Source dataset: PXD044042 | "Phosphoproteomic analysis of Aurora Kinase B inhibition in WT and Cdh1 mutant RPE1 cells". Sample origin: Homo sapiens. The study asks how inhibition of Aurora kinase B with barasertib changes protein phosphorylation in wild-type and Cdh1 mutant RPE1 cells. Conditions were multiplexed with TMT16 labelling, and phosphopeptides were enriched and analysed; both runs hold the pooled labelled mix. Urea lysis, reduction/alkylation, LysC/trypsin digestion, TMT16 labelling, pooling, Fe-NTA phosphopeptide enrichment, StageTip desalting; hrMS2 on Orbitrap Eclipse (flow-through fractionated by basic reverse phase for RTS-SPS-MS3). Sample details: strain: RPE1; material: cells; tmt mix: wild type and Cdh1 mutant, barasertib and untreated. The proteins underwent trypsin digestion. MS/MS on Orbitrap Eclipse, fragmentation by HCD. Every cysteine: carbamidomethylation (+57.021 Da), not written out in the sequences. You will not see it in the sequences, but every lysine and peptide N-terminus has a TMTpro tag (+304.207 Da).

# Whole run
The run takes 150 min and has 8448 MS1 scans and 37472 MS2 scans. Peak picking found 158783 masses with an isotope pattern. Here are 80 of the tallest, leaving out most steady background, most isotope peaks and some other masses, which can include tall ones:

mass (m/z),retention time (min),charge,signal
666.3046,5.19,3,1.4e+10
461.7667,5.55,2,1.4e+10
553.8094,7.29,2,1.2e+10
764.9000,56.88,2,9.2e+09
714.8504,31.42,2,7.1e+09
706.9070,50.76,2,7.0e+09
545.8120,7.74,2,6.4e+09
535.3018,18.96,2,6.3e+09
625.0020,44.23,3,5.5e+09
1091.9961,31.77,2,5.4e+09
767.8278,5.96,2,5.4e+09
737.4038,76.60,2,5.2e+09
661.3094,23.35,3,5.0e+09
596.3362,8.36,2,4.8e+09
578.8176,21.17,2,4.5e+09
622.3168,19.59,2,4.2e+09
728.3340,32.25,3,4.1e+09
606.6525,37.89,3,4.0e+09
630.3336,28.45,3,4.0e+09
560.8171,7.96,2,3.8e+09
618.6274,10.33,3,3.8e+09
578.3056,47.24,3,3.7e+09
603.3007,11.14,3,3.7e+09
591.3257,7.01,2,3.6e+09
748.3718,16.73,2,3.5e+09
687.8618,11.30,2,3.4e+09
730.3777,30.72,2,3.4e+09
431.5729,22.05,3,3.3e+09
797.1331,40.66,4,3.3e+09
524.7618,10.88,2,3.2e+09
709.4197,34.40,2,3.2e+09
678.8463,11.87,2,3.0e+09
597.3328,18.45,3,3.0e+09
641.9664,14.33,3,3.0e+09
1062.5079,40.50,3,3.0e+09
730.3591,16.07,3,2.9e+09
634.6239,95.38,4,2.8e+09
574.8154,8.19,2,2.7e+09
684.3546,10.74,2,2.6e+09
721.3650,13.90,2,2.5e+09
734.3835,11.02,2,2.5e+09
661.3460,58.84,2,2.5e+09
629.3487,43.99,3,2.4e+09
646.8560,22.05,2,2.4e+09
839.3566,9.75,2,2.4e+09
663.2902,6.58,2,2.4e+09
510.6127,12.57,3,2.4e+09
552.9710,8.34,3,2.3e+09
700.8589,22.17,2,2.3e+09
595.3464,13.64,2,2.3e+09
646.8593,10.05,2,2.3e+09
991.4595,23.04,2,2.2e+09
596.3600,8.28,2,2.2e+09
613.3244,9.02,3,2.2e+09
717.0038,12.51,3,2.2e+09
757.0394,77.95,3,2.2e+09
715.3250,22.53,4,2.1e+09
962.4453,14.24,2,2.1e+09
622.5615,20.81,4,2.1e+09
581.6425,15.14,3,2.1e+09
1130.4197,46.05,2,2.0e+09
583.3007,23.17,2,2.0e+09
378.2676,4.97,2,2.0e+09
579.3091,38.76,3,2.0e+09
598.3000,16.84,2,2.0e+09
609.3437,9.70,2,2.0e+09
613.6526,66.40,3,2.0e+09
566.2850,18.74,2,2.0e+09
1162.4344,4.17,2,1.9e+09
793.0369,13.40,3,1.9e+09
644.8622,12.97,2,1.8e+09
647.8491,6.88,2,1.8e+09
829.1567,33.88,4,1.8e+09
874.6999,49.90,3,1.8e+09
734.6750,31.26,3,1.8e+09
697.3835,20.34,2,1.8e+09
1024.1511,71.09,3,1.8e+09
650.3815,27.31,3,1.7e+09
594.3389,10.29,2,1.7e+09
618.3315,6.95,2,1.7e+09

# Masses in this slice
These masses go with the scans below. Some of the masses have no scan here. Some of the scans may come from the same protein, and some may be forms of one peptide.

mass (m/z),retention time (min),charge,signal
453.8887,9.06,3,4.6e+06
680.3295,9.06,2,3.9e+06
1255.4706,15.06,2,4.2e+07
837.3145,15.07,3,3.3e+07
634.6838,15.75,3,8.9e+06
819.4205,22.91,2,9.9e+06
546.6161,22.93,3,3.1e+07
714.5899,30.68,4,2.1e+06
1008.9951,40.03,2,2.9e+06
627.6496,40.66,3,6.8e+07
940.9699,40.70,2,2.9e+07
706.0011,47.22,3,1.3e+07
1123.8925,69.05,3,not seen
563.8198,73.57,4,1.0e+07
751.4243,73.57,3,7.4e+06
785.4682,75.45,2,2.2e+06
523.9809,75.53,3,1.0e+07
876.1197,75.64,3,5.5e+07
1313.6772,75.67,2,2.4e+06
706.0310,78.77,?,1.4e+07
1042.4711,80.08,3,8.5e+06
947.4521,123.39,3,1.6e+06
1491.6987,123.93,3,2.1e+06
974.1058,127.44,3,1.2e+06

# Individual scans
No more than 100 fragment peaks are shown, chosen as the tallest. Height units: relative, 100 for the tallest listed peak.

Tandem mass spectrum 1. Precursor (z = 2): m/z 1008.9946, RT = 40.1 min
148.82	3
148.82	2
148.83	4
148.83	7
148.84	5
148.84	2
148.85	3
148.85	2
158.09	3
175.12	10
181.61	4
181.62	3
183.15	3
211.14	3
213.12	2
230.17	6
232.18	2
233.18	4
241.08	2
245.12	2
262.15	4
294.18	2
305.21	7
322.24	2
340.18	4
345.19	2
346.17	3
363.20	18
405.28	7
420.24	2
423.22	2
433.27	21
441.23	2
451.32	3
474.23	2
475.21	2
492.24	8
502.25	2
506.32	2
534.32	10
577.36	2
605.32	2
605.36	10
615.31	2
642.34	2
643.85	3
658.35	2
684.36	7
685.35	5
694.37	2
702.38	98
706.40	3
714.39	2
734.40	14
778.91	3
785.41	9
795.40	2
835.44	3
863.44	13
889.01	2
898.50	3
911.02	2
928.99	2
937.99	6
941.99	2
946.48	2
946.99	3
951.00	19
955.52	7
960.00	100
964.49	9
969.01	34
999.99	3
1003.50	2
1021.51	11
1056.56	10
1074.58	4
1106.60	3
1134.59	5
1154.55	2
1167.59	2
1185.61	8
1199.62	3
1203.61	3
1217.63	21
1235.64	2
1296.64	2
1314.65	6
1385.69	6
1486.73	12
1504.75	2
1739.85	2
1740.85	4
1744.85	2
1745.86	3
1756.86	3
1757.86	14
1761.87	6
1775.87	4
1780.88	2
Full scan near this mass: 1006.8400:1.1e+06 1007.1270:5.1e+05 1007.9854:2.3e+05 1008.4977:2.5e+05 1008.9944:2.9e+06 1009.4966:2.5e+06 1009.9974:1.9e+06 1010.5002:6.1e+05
Peaks accounted for:
175.12,y1 +R
262.15,y2 +S
363.20,y3 +T
492.24,y4 +E
605.32,y5 +L
702.38,y6 +P
1154.55,y10
433.27,b1 +Q
534.32,b2 +T
605.36,b3 +A
734.40,b4 +E
863.44,b5 +E
964.49,b6 +T
1021.51,b7 +G
1134.59,b8 +L
158.09,y1-NH3
245.12,y2-NH3
345.19,y3-H2O
346.17,y3-NH3
474.23,y4-H2O
475.21,y4-NH3
684.36,y6-H2O
685.35,y6-NH3
785.41,y7-H3PO4
898.50,y8-H3PO4
955.52,y9-H3PO4
1056.56,y10-H3PO4
1185.61,y11-H3PO4
1314.65,y12-H3PO4
1385.69,y13-H3PO4
1486.73,y14-H3PO4
946.48,b6-H2O
1003.50,b7-H2O
1217.63,b9-H3PO4
405.28,a1
506.32,a2
577.36,a3
706.40,a4
835.44,a5
1106.60,a8
960.00,prec-H3PO4(2+)
999.99,prec-H2O(2+)
183.15,internal-PL-CO
211.14,internal-PL
340.18,internal-PLE
441.23,internal-PLET
305.21,whole tag
Proposed peptides: {"QTAEETGLT[+79.9663]PLETSR": 0.99}

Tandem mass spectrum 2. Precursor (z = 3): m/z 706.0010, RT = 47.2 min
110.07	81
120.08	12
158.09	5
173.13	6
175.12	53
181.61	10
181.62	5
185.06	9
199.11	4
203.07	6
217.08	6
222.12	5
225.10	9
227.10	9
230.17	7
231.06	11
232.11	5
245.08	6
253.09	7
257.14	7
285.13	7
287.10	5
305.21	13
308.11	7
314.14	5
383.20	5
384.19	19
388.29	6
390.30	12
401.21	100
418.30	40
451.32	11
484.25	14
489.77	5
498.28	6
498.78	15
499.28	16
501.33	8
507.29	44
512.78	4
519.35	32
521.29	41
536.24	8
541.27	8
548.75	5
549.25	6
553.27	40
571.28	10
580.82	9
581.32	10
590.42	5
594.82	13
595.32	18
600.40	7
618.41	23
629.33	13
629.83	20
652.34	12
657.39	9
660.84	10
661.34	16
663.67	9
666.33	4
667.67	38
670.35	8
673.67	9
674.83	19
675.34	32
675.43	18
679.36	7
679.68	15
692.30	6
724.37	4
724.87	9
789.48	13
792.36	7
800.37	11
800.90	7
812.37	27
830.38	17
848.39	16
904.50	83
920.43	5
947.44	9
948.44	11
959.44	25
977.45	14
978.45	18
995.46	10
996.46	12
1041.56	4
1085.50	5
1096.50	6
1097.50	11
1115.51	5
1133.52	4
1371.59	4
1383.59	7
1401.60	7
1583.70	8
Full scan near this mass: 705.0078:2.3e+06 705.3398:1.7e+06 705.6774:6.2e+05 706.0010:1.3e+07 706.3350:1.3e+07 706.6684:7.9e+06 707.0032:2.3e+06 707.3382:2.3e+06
Peaks accounted for:
175.12,y1 +R
401.21,y3 +PE
418.30,b1 +I
519.35,b2 +T
618.41,b3 +V
675.43,b4 +G
789.48,b5 +N
904.50,b6 +D
1041.56,b7 +H
521.29,b7(2+)
594.82,b8(2+) +F
674.83,b9(2+) +C
724.37,b10(2+) +V
158.09,y1-NH3
383.20,y3-H2O
384.19,y3-NH3
484.25,y4-H3PO4
571.28,y5-H3PO4
670.35,y6-H3PO4
830.38,y7-H3PO4
977.45,y8-H3PO4
501.33,b2-H2O
600.40,b3-H2O
512.78,b7-NH3(2+)
390.30,a1
590.42,a3
199.11,internal-PE-CO
225.10,internal-DH-CO
227.10,internal-PE
253.09,internal-DH
257.14,internal-HF-CO
285.13,internal-HF
287.10,internal-GND
308.11,internal-FC
110.07,immonium H
120.08,immonium F
305.21,whole tag
595.32,b8(2+)+i
Proposed peptides: {"ITVGNDHFCVST[+79.9663]PER": 0.98}

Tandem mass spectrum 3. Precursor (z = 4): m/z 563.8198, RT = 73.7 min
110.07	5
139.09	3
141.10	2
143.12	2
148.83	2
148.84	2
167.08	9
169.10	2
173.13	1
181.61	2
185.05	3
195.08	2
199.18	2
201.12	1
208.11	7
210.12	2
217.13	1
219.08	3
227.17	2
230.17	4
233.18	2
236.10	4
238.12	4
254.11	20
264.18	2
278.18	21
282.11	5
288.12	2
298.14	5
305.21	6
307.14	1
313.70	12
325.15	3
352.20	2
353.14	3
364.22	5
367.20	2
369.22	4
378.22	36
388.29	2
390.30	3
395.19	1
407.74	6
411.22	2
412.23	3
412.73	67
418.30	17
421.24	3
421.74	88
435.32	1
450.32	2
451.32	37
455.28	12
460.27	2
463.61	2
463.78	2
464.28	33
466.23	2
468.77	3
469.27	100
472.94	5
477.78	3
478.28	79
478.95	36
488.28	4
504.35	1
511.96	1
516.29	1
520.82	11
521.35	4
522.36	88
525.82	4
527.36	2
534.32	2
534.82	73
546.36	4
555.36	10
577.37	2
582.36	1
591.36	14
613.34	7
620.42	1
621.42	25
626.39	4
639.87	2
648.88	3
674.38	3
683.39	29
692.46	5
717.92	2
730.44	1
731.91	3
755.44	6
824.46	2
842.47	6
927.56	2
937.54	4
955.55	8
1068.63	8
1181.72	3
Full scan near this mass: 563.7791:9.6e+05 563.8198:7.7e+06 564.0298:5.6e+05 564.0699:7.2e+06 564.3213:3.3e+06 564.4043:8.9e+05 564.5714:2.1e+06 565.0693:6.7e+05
Peaks accounted for:
451.32,y1 +K
522.36,y2 +A
621.42,y3 +V
692.46,y4 +A
418.30,b1 +I
555.36,b2 +H
278.18,b2(2+)
626.39,b3 +A
313.70,b3(2+)
755.44,b4 +E
378.22,b4(2+)
842.47,b5 +S
421.74,b5(2+)
955.55,b6 +L
478.28,b6(2+)
1068.63,b7 +L
534.82,b7(2+)
1181.72,b8 +L
591.36,b8(2+)
648.88,b9(2+) +D
504.35,y2-H2O
824.46,b5-H2O
412.73,b5-H2O(2+)
937.54,b6-H2O
469.27,b6-H2O(2+)
525.82,b7-H2O(2+)
582.36,b8-H2O(2+)
639.87,b9-H2O(2+)
683.39,b10-H3PO4(2+)
731.91,b11-H3PO4(2+)
390.30,a1
527.36,a2
927.56,a6
141.10,internal-PA-CO
169.10,internal-PA
173.13,internal-SL-CO
199.18,internal-LL-CO
201.12,internal-SL
227.17,internal-LL
288.12,internal-AES
110.07,immonium H
305.21,whole tag
Proposed peptides: {"IHAESLLLDS[+79.9663]PAVAK": 0.99}

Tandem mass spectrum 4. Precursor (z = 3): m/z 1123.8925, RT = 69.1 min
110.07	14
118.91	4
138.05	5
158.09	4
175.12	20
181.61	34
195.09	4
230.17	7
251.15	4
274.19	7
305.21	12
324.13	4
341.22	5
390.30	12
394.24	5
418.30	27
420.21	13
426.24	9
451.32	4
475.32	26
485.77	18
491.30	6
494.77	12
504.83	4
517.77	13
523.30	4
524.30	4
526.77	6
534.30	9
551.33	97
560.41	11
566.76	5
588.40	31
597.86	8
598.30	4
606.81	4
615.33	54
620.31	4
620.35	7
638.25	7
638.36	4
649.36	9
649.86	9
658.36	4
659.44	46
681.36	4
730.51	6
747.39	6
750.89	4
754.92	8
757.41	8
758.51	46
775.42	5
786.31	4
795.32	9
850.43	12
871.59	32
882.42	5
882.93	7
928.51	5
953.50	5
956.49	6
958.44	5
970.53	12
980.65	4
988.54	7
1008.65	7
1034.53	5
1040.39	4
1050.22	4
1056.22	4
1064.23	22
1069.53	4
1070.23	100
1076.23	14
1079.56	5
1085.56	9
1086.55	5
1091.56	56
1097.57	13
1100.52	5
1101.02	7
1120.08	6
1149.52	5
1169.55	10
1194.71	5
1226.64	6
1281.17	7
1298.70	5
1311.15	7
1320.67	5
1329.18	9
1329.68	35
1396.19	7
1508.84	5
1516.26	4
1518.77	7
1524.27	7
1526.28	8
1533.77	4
Peaks accounted for:
175.12,y1 +R
274.19,y2 +V
615.33,y5 +PPM[+15.9949]
566.76,y9(2+)
418.30,b1 +L
475.32,b2 +G
588.40,b3 +I
659.44,b4 +A
758.51,b5 +V
871.59,b6 +I
1008.65,b7 +H
504.83,b7(2+)
1194.71,b9 +GE
597.86,b9(2+)
1508.84,b12 +AQD
754.92,b12(2+)
158.09,y1-NH3
551.33,y5-CH4SO
598.30,y5-NH3
1034.53,y9-H3PO4
517.77,y9-H3PO4(2+)
681.36,y12-H3PO4(2+)
882.42,y16-H3PO4(2+)
1329.18,b23-H3PO4(2+)
390.30,a1
560.41,a3
730.51,a5
980.65,a7
324.13,internal-HGE
341.22,internal-GIAV
110.07,immonium H
305.21,whole tag
882.93,y16-H3PO4(2+)+i
Proposed peptides: {"LGIAVIHGEAQDAESDLVDGRHS[+79.9663]PPM[+15.9949]VR": 0.99}

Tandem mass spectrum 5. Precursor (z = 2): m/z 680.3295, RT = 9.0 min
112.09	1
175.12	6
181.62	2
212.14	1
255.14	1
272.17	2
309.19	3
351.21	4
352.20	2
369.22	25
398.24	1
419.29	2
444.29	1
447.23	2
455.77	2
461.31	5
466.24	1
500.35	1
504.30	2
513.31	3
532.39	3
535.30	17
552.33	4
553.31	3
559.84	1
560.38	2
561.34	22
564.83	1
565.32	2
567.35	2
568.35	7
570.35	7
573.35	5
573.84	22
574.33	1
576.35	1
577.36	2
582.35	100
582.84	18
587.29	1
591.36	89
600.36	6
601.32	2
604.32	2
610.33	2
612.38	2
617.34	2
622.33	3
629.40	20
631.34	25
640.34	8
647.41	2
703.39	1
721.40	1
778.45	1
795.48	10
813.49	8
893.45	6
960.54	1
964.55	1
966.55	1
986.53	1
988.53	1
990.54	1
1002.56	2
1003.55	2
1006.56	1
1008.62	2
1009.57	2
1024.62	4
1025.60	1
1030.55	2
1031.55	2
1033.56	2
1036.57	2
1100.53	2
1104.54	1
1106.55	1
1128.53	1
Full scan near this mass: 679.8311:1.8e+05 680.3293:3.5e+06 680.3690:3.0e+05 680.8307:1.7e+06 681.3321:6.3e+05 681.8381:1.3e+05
Peaks accounted for:
175.12,y1 +R
272.17,y2 +P
369.22,y3 +P
461.31,b1 +R
560.38,b2 +V
255.14,y2-NH3
351.21,y3-H2O
352.20,y3-NH3
535.30,y5-H3PO4
629.40,b3-H3PO4
893.45,b5-H3PO4
447.23,b5-H3PO4(2+)
532.39,a2
631.34,prec-H3PO4(2+)
112.09,immonium R-NH3
Proposed peptides: {"RVS[+79.9663]PS[+79.9663]PPR": 0.99}

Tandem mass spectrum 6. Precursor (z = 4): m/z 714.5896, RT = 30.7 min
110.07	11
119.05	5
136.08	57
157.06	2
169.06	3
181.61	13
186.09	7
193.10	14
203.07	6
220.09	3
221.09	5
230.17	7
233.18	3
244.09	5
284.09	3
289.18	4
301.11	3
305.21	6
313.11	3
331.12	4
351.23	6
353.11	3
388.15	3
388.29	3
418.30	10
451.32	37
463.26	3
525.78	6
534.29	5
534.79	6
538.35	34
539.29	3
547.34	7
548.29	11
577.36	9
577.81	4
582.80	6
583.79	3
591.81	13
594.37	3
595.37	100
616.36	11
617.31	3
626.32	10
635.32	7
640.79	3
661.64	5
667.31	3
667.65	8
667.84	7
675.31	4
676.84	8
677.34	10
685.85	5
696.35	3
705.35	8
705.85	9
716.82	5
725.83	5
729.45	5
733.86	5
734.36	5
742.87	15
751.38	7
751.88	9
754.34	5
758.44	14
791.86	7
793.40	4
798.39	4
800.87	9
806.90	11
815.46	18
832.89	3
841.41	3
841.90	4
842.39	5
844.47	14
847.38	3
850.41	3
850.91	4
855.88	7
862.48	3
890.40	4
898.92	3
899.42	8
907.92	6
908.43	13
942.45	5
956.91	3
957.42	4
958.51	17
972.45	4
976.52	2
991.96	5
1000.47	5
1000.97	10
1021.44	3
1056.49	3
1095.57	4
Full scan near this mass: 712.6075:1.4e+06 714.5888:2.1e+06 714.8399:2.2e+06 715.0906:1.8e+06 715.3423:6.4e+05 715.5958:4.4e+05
Peaks accounted for:
451.32,y1 +K
538.35,y2 +S
595.37,y3 +G
758.44,y4 +Y
815.46,y5 +G
418.30,b1 +L
547.34,b2 +E
942.45,b5 +S[+79.9663]ID
1056.49,b6 +N
640.79,b8(2+) +HS
791.86,b12(2+)
855.88,b13(2+) +Q
956.91,b15(2+) +SD
577.36,y3-H2O
289.18,y3-H2O(2+)
463.26,y6-H2O(2+)
616.36,b3-H3PO4
729.45,b4-H3PO4
844.47,b5-H3PO4
958.51,b6-H3PO4
1095.57,b7-H3PO4
548.29,b7-H3PO4(2+)
591.81,b8-H3PO4(2+)
635.32,b9-H3PO4(2+)
675.31,b9-H2O(2+)
685.85,b10-H3PO4(2+)
725.83,b10-H2O(2+)
754.34,b11-H2O(2+)
742.87,b12-H3PO4(2+)
806.90,b13-H3PO4(2+)
847.38,b13-NH3(2+)
850.41,b14-H3PO4(2+)
907.92,b15-H3PO4(2+)
1000.47,b17-H3PO4(2+)
186.09,internal-GQ
193.10,internal-GY-CO
203.07,internal-SD
221.09,internal-GY
244.09,internal-DQ
301.11,internal-DQG
313.11,internal-QSD-H2O
331.12,internal-QSD
388.15,internal-GQSD
110.07,immonium H
136.08,immonium Y
305.21,whole tag
850.91,b14-H3PO4(2+)+i
957.42,b15(2+)+i
1000.97,b17-H3PO4(2+)+i
Proposed peptides: {"LES[+79.9663]IDNHSSTGGQSDQGYGSK": 0.99}

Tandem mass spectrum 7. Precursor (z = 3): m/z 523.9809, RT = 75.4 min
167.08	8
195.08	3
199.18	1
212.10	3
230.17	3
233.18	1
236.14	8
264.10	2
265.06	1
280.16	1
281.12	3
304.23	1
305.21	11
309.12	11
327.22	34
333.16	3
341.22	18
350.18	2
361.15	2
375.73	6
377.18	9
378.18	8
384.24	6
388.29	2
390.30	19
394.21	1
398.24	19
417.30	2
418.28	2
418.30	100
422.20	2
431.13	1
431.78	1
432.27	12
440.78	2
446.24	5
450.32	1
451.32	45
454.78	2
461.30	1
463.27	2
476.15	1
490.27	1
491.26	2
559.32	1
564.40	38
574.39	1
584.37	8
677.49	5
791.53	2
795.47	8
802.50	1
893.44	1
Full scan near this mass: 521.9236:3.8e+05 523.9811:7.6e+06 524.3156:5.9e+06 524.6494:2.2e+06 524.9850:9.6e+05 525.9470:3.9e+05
Peaks accounted for:
451.32,y1 +K
564.40,y2 +L
677.49,y3 +I
791.53,y4 +N
418.30,b1 +I
893.44,b5
584.37,b3-H3PO4
795.47,b5-H3PO4
390.30,a1
212.10,internal-PN
265.06,internal-PS[+79.9663]
341.22,internal-NIL
476.15,internal-PS[+79.9663]PN
305.21,whole tag
Proposed peptides: {"IPS[+79.9663]PNILK": 0.99}

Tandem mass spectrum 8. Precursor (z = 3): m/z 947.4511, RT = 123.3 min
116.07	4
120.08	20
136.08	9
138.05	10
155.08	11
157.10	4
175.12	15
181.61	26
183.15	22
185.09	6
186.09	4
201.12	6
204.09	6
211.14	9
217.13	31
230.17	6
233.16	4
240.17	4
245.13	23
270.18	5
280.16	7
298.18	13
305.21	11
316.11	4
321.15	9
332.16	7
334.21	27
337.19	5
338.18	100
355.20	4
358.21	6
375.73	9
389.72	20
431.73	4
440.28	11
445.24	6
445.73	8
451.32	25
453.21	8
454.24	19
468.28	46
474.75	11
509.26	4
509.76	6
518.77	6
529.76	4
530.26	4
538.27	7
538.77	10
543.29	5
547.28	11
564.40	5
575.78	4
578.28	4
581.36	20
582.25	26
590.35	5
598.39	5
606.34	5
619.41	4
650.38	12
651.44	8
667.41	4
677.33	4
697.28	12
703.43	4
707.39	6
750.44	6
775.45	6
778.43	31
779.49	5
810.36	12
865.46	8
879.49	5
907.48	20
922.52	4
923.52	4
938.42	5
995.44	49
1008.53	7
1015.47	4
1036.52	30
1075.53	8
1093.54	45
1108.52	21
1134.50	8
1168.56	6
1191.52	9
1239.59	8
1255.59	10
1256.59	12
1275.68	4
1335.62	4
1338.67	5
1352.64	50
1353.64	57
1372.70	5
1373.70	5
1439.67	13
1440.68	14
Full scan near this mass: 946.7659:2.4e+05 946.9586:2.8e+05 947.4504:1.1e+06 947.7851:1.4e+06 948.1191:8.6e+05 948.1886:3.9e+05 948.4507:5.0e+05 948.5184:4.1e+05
Peaks accounted for:
175.12,y1 +R
338.18,y2 +Y
453.21,y3 +D
582.25,y4 +E
697.28,y5 +D
810.36,y6 +L
938.42,y7 +Q
995.44,y8 +G
1108.52,y9 +L
1255.59,y10 +F
1352.64,y11 +P
1439.67,y12 +S
468.28,b1 +Y
581.36,b2 +I
1134.50,b6
1191.52,b7 +G
321.15,y2-NH3
1335.62,y11-NH3
650.38,b3-H3PO4
778.43,b4-H3PO4
907.48,b5-H3PO4
1036.52,b6-H3PO4
1093.54,b7-H3PO4
440.28,a1
155.08,internal-GP
157.10,internal-SP-CO
183.15,internal-PL-CO
185.09,internal-SP
186.09,internal-GQ
201.12,internal-LS
211.14,internal-PL
217.13,internal-PF-CO
245.13,internal-PF
280.16,internal-PLS-H2O
298.18,internal-PLS
316.11,internal-EEG
332.16,internal-SPF
355.20,internal-GPLS
358.21,internal-PFL
445.24,internal-LSPF
543.29,internal-PFLGQ
120.08,immonium F
136.08,immonium Y
305.21,whole tag
1256.59,y10+i
1353.64,y11+i
1440.68,y12+i
Proposed peptides: {"YIS[+79.9663]QEEGPLSPFLGQLDEDYR": 0.99}

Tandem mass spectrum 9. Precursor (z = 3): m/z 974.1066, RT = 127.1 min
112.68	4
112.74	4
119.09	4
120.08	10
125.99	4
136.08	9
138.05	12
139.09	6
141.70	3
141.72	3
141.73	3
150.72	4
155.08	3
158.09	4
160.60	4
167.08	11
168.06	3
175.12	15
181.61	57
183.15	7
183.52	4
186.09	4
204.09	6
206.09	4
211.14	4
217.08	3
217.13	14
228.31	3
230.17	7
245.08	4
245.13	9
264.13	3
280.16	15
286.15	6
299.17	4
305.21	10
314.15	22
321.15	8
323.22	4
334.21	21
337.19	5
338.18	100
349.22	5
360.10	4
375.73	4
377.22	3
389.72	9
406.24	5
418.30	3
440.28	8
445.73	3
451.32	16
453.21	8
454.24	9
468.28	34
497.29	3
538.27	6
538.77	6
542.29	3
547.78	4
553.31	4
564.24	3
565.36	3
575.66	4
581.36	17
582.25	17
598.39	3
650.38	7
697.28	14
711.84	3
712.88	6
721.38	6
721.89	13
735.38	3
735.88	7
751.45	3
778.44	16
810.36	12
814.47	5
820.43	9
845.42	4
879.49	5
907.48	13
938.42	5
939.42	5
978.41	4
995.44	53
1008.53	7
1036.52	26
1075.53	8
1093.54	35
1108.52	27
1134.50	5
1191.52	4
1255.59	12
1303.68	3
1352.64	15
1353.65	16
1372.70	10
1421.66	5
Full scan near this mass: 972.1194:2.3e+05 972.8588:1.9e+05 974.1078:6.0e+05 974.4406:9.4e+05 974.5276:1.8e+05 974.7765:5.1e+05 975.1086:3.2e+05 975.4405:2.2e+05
Relative to scan 8, the neutral mass is about 79.97 Da heavier. Recurring here: that scan's y4, y5, y6, y7, y8, y9, y10 and y11.
Peaks accounted for:
175.12,y1 +R
338.18,y2 +Y
453.21,y3 +D
582.25,y4 +E
697.28,y5 +D
810.36,y6 +L
938.42,y7 +Q
995.44,y8 +G
1108.52,y9 +L
1255.59,y10 +F
1352.64,y11 +P
468.28,b1 +Y
581.36,b2 +I
1134.50,b6
1191.52,b7 +G
158.09,y1-NH3
321.15,y2-NH3
564.24,y4-H2O
978.41,y8-NH3
1421.66,y12-H3PO4
650.38,b3-H3PO4
778.44,b4-H3PO4
907.48,b5-H3PO4
1036.52,b6-H3PO4
1093.54,b7-H3PO4
1303.68,b9-H3PO4
440.28,a1
155.08,internal-GP
183.15,internal-PL-CO
186.09,internal-GQ
211.14,internal-PL
217.08,internal-DE-CO
217.13,internal-PF-CO
245.08,internal-DE
245.13,internal-PF
299.17,internal-LGQ
360.10,internal-DED
120.08,immonium F
136.08,immonium Y
305.21,whole tag
939.42,y7+i
1353.65,y11+i
Proposed peptides: {"YIS[+79.9663]QEEGPLS[+79.9663]PFLGQLDEDYR": 0.99}

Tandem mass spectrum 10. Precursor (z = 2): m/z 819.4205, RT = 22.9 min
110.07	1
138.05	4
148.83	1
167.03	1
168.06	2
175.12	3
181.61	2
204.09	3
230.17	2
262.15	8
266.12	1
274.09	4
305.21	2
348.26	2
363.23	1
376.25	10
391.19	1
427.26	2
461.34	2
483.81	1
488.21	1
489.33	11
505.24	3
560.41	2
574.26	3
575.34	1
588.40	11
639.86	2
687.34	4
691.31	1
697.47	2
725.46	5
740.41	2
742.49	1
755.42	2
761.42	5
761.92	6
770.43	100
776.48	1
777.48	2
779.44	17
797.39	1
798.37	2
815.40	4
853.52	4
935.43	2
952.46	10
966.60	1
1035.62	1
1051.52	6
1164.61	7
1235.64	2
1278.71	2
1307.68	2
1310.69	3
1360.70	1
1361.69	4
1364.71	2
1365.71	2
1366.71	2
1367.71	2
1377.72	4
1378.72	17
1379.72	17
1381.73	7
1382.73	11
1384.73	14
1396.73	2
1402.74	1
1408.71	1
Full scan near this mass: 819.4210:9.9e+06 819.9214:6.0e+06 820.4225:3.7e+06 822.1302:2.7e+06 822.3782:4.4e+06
Peaks accounted for:
175.12,y1 +R
262.15,y2 +S
391.19,y3 +E
505.24,y4 +N
376.25,b1 +A
489.33,b2 +L
588.40,b3 +V
725.46,b4 +H
853.52,b5 +Q
427.26,b5(2+)
966.60,b6 +L
483.81,b6(2+)
488.21,y4-NH3
574.26,y5-H3PO4
687.34,y6-H3PO4
815.40,y7-H3PO4
952.46,y8-H3PO4
1051.52,y9-H3PO4
1164.61,y10-H3PO4
1035.62,b7-H3PO4
575.34,b8-H3PO4(2+)
1278.71,b9-H3PO4
639.86,b9-H3PO4(2+)
348.26,a1
461.34,a2
560.41,a3
697.47,a4
770.43,prec-H3PO4(2+)
266.12,internal-HQ
110.07,immonium H
305.21,whole tag
Proposed peptides: {"ALVHQLS[+79.9663]NESR": 0.99}

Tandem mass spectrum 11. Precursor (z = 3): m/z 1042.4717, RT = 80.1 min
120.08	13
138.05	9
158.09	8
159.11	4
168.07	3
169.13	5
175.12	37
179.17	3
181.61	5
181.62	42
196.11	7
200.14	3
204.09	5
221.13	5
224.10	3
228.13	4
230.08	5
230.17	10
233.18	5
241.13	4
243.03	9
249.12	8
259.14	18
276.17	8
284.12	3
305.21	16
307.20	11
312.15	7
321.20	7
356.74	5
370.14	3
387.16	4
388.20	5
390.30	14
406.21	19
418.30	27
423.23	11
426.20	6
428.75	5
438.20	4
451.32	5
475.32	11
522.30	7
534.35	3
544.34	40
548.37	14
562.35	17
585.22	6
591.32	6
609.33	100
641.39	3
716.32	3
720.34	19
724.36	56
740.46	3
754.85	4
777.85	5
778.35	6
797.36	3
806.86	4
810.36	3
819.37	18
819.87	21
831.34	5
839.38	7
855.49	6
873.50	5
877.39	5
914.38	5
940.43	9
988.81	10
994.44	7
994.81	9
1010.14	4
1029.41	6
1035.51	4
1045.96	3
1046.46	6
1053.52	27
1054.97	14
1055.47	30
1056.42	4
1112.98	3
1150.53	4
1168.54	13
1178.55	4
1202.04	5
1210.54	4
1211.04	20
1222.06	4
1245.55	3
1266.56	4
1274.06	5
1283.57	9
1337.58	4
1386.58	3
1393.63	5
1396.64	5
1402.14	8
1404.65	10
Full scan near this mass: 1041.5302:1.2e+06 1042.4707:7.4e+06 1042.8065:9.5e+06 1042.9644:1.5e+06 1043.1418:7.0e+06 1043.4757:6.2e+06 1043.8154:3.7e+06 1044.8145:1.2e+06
Peaks accounted for:
175.12,y1 +R
276.17,y2 +T
423.23,y3 +F
522.30,y4 +V
609.33,y5 +S
724.36,y6 +D
839.38,y7 +D
940.43,y8 +T
1053.52,y9 +L
1168.54,y10 +D
1283.57,y11 +D
720.34,y12(2+) +R
777.85,y13(2+) +D
418.30,b1 +L
475.32,b2 +G
158.09,y1-NH3
259.14,y2-NH3
406.21,y3-NH3
591.32,y5-H2O
1035.51,y9-H2O
1150.53,y10-H2O
544.34,b3-H3PO4
641.39,b4-H3PO4
740.46,b5-H3PO4
855.49,b6-H3PO4
390.30,a1
200.14,internal-NL-CO
221.13,internal-FT-CO
228.13,internal-NL
230.08,internal-DN
249.12,internal-FT
312.15,internal-PVD
387.16,internal-DRD
426.20,internal-PVDN
120.08,immonium F
305.21,whole tag
778.35,y13(2+)+i
Proposed peptides: {"LGS[+79.9663]PVDNLEDM[+15.9949]DRDDLTDDSVFTR": 0.99}

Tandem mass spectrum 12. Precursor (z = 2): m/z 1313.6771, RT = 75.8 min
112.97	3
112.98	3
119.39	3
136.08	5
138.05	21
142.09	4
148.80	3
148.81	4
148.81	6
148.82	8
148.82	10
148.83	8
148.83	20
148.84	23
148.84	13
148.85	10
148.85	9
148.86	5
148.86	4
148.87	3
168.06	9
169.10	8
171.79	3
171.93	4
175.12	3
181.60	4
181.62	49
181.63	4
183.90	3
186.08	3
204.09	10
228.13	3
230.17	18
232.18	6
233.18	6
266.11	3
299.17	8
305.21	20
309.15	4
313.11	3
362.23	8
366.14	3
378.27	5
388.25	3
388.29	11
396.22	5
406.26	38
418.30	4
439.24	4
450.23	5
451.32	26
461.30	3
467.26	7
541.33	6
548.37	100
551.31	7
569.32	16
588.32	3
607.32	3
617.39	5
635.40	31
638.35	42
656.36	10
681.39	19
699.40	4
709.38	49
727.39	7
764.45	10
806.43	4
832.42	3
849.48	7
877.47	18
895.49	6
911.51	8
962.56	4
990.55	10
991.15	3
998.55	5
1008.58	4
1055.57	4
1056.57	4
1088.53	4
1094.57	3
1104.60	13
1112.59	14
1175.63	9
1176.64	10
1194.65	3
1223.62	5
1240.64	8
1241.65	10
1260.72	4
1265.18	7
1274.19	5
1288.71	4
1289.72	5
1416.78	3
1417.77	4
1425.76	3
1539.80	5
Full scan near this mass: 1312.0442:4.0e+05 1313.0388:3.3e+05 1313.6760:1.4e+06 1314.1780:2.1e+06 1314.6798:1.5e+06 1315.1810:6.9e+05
Peaks accounted for:
451.32,y1 +K
548.37,y2 +P
635.40,y3 +S
764.45,y4 +E
911.51,y5 +F
998.55,y6 +S
1055.57,y7 +G
1112.59,y8 +G
1240.64,y9 +Q
406.26,b1 +T
569.32,b2 +Y
1088.53,b7
617.39,y3-H2O
1094.57,y8-H2O
1223.62,y9-NH3
551.31,b2-H2O
638.35,b3-H3PO4
709.38,b4-H3PO4
806.43,b5-H3PO4
877.47,b6-H3PO4
990.55,b7-H3PO4
1104.60,b8-H3PO4
1175.63,b9-H3PO4
1288.71,b10-H3PO4
1416.78,b11-H3PO4
378.27,a1
541.33,a2
169.10,internal-AP
228.13,internal-IN
299.17,internal-AIN
396.22,internal-PAIN
467.26,internal-PAINA
136.08,immonium Y
305.21,whole tag
1056.57,y7+i
1176.64,b9-H3PO4+i
1241.65,y9+i
1289.72,b10-H3PO4+i
1417.77,b11-H3PO4+i
Proposed peptides: {"TYS[+79.9663]APAINAIQGGSFESPK": 0.99}

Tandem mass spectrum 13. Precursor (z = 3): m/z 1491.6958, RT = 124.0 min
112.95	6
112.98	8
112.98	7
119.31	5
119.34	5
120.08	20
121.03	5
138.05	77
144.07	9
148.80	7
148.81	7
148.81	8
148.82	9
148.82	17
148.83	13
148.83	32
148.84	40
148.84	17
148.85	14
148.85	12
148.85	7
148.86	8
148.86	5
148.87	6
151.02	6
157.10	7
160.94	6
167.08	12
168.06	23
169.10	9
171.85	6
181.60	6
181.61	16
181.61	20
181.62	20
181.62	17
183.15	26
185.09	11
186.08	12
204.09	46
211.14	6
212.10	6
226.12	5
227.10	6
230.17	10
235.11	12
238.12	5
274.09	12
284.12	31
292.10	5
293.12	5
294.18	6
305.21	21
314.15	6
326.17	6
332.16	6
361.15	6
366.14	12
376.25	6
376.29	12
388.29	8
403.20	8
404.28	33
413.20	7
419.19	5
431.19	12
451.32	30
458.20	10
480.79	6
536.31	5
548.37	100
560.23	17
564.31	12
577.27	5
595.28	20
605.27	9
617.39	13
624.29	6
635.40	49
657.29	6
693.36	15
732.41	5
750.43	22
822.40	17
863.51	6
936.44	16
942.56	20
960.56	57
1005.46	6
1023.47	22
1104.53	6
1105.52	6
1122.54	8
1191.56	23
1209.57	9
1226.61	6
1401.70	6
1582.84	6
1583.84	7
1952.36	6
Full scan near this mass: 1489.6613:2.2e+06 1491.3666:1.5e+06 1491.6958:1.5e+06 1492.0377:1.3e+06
Peaks accounted for:
451.32,y1 +K
548.37,y2 +P
635.40,y3 +S
750.43,y4 +D
863.51,y5 +L
960.56,y6 +P
480.79,y6(2+)
1582.84,y12
404.28,b1 +V
564.31,b2 +C
693.36,b3 +E
822.40,b4 +E
936.44,b5 +N
1023.47,b6 +S
1122.54,b7 +V
617.39,y3-H2O
942.56,y6-H2O
1005.46,b6-H2O
1104.53,b7-H2O
1191.56,b8-H3PO4
1401.70,b10-H3PO4
376.29,a1
536.31,a2
284.12,internal-DPA
314.15,internal-PSF-H2O
326.17,internal-PLD
332.16,internal-PSF
413.20,internal-PLDS
419.19,internal-PSFS
431.19,internal-PADF
560.23,internal-PADFE
657.29,internal-PADFEP
120.08,immonium F
305.21,whole tag
1105.52,b7-H2O+i
1583.84,y12+i
Proposed peptides: {"VCEENSVS[+79.9663]PIGCNSSDPADFEPIPSFSGFPLDSPK picked at isotope +2": 0.60, "VCEENSVSPIGCNS[+79.9663]SDPADFEPIPSFSGFPLDSPK picked at isotope +2": 0.10, "VCEENSVSPIGCNSS[+79.9663]DPADFEPIPSFSGFPLDSPK picked at isotope +2": 0.10, "another sequence or form": 0.20}

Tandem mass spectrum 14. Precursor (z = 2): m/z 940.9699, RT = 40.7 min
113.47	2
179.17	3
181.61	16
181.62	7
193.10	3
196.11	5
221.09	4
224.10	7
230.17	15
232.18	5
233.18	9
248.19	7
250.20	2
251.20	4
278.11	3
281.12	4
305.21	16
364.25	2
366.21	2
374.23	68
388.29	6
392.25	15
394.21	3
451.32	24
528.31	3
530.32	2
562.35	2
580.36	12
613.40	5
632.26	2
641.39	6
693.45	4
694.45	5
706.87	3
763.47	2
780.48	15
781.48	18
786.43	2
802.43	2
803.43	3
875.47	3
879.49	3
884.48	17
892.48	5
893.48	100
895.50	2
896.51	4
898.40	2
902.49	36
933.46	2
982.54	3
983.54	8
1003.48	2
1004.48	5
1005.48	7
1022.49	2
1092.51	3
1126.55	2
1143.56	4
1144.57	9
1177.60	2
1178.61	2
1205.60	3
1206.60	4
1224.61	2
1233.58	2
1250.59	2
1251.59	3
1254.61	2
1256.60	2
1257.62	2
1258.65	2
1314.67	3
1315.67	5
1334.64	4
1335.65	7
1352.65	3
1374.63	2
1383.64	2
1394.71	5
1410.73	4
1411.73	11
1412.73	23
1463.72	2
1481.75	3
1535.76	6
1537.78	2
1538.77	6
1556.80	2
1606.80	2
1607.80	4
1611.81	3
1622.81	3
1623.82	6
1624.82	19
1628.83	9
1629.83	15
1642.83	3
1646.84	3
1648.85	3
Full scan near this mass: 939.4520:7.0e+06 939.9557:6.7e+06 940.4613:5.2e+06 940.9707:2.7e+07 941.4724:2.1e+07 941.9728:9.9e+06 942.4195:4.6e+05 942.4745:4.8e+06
Peaks accounted for:
451.32,y1 +K
580.36,y2 +E
693.45,y3 +L
780.48,y4 +S
895.50,y5 +D
982.54,y6 +S
562.35,y2-H2O
528.31,b3-H3PO4
641.39,b4-H3PO4
1003.48,b7-H3PO4
305.21,whole tag
Proposed peptides: {"S[+79.9663]PGLCSDSLEK": 0.90}

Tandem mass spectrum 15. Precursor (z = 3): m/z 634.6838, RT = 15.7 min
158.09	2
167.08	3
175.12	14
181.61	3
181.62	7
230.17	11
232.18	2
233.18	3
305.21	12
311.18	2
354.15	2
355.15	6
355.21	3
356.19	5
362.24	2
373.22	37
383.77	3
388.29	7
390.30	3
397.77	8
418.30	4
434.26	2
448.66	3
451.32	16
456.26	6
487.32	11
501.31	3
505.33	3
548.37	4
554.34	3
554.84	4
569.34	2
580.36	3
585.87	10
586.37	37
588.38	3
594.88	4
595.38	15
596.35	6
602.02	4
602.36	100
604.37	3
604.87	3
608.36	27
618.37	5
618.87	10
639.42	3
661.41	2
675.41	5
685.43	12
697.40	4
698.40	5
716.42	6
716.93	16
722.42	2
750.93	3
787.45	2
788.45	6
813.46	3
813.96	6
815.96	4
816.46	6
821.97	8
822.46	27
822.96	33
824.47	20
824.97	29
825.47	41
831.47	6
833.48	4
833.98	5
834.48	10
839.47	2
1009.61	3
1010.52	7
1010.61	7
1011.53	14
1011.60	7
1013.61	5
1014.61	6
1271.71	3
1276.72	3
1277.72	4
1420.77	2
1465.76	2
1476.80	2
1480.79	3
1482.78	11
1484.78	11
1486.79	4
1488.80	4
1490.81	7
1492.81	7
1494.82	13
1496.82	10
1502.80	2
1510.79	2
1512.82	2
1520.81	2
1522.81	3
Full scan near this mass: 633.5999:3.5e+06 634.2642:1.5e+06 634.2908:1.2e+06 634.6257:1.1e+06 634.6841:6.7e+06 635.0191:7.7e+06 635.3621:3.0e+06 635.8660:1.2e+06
Peaks accounted for:
175.12,y1 +R
373.22,y3 +PT
362.24,b1 +G
397.77,b2(2+) +K
554.34,b5(2+) +PSE
618.37,b6(2+) +Q
158.09,y1-NH3
355.21,y3-H2O
356.19,y3-NH3
456.26,y4-H3PO4
569.34,y5-H3PO4
697.40,y6-H3PO4
1010.52,y9-H3PO4
716.42,b8-H3PO4(2+)
602.02,prec-H3PO4(3+)
305.21,whole tag
554.84,b5(2+)+i
Proposed peptides: {"GKPSEQLT[+79.9663]PTR": 0.90}

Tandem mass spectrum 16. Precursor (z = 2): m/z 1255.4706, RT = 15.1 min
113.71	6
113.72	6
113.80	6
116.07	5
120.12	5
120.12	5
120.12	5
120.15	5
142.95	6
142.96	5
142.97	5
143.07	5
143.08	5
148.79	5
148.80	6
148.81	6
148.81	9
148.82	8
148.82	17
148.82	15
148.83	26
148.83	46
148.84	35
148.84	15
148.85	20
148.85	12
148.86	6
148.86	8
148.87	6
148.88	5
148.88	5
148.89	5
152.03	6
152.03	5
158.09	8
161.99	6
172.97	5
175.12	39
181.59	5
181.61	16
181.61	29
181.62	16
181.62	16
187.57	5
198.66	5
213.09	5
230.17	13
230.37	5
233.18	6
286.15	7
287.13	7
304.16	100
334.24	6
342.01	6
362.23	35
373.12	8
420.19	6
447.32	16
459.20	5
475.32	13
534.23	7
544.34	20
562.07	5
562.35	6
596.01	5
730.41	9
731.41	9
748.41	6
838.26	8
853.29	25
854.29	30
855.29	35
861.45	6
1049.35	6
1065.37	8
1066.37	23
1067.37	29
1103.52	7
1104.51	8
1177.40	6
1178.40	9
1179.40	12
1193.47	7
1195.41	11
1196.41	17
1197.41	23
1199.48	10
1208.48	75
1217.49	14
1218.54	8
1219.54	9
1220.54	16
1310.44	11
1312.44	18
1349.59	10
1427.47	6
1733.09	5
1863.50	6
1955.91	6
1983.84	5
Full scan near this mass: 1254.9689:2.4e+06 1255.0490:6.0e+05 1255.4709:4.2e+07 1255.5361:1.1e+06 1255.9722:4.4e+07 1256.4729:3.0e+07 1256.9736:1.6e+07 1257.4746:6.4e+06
Peaks accounted for:
175.12,y1 +R
304.16,y2 +E
853.29,y6
1065.37,y8 +PD
362.23,b1 +G
475.32,b2 +L
158.09,y1-NH3
286.15,y2-H2O
287.13,y2-NH3
544.34,b3-H3PO4
730.41,b5-H3PO4
1103.52,b8-H3PO4
1218.54,b9-H3PO4
334.24,a1
447.32,a2
373.12,internal-PDC
1104.51,b8-H3PO4+i
1219.54,b9-H3PO4+i
Proposed peptides: {"GLS[+79.9663]GEEEDDEPDCCNDER": 0.99}

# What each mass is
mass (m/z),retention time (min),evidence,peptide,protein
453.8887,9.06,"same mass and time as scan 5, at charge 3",RVS[+79.9663]PS[+79.9663]PPR,ZNF318
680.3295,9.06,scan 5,RVS[+79.9663]PS[+79.9663]PPR,ZNF318
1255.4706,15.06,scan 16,GLS[+79.9663]GEEEDDEPDCCNDER,DHX57
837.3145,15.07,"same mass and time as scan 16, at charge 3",GLS[+79.9663]GEEEDDEPDCCNDER,DHX57
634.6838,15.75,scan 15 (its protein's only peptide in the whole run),GKPSEQLT[+79.9663]PTR,GSE1 (rests on one peptide)
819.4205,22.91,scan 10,ALVHQLS[+79.9663]NESR,OSBPL3
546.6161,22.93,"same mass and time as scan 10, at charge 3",ALVHQLS[+79.9663]NESR,OSBPL3
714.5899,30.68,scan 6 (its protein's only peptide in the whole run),LES[+79.9663]IDNHSSTGGQSDQGYGSK,DENND4C (rests on one peptide)
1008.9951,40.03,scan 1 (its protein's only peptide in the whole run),QTAEETGLT[+79.9663]PLETSR,CDC16 (rests on one peptide)
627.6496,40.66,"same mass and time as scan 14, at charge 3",S[+79.9663]PGLCSDSLEK,ZNF318
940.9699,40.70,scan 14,S[+79.9663]PGLCSDSLEK,ZNF318
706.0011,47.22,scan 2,ITVGNDHFCVST[+79.9663]PER,ZNF318
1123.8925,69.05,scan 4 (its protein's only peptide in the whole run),LGIAVIHGEAQDAESDLVDGRHS[+79.9663]PPM[+15.9949]VR,PRPSAP2 (rests on one peptide)
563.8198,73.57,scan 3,IHAESLLLDS[+79.9663]PAVAK,OSBPL3
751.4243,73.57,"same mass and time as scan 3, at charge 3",IHAESLLLDS[+79.9663]PAVAK,OSBPL3
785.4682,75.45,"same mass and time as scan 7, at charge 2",IPS[+79.9663]PNILK,ZNF318
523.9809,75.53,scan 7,IPS[+79.9663]PNILK,ZNF318
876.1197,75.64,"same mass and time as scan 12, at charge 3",TYS[+79.9663]APAINAIQGGSFESPK,OSBPL3
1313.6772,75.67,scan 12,TYS[+79.9663]APAINAIQGGSFESPK,OSBPL3
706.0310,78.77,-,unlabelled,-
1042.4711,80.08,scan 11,LGS[+79.9663]PVDNLEDM[+15.9949]DRDDLTDDSVFTR,ZNF318
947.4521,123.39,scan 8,YIS[+79.9663]QEEGPLSPFLGQLDEDYR,ZNF318
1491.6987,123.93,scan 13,VCEENSVS[+79.9663]PIGCNSSDPADFEPIPSFSGFPLDSPK picked at isotope +2 (site uncertain),ZNF318
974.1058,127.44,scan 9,YIS[+79.9663]QEEGPLS[+79.9663]PFLGQLDEDYR,ZNF318

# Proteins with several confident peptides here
- Scans 2, 5, 7, 8, 9, 11, 13 and 14: 7 peptides of Zinc finger protein 318 (ZNF318, Q5VUA4). These scans cover residues 77-84, 136-146, 150-164, 171-194, 205-225, 2043-2077 and 2099-2106 of its 2279 residues.
- Scans 3, 10 and 12: 3 peptides of Oxysterol-binding protein-related protein 3 (OSBPL3, Q9H4L5). These scans cover residues 249-267, 401-415 and 431-441 of its 887 residues.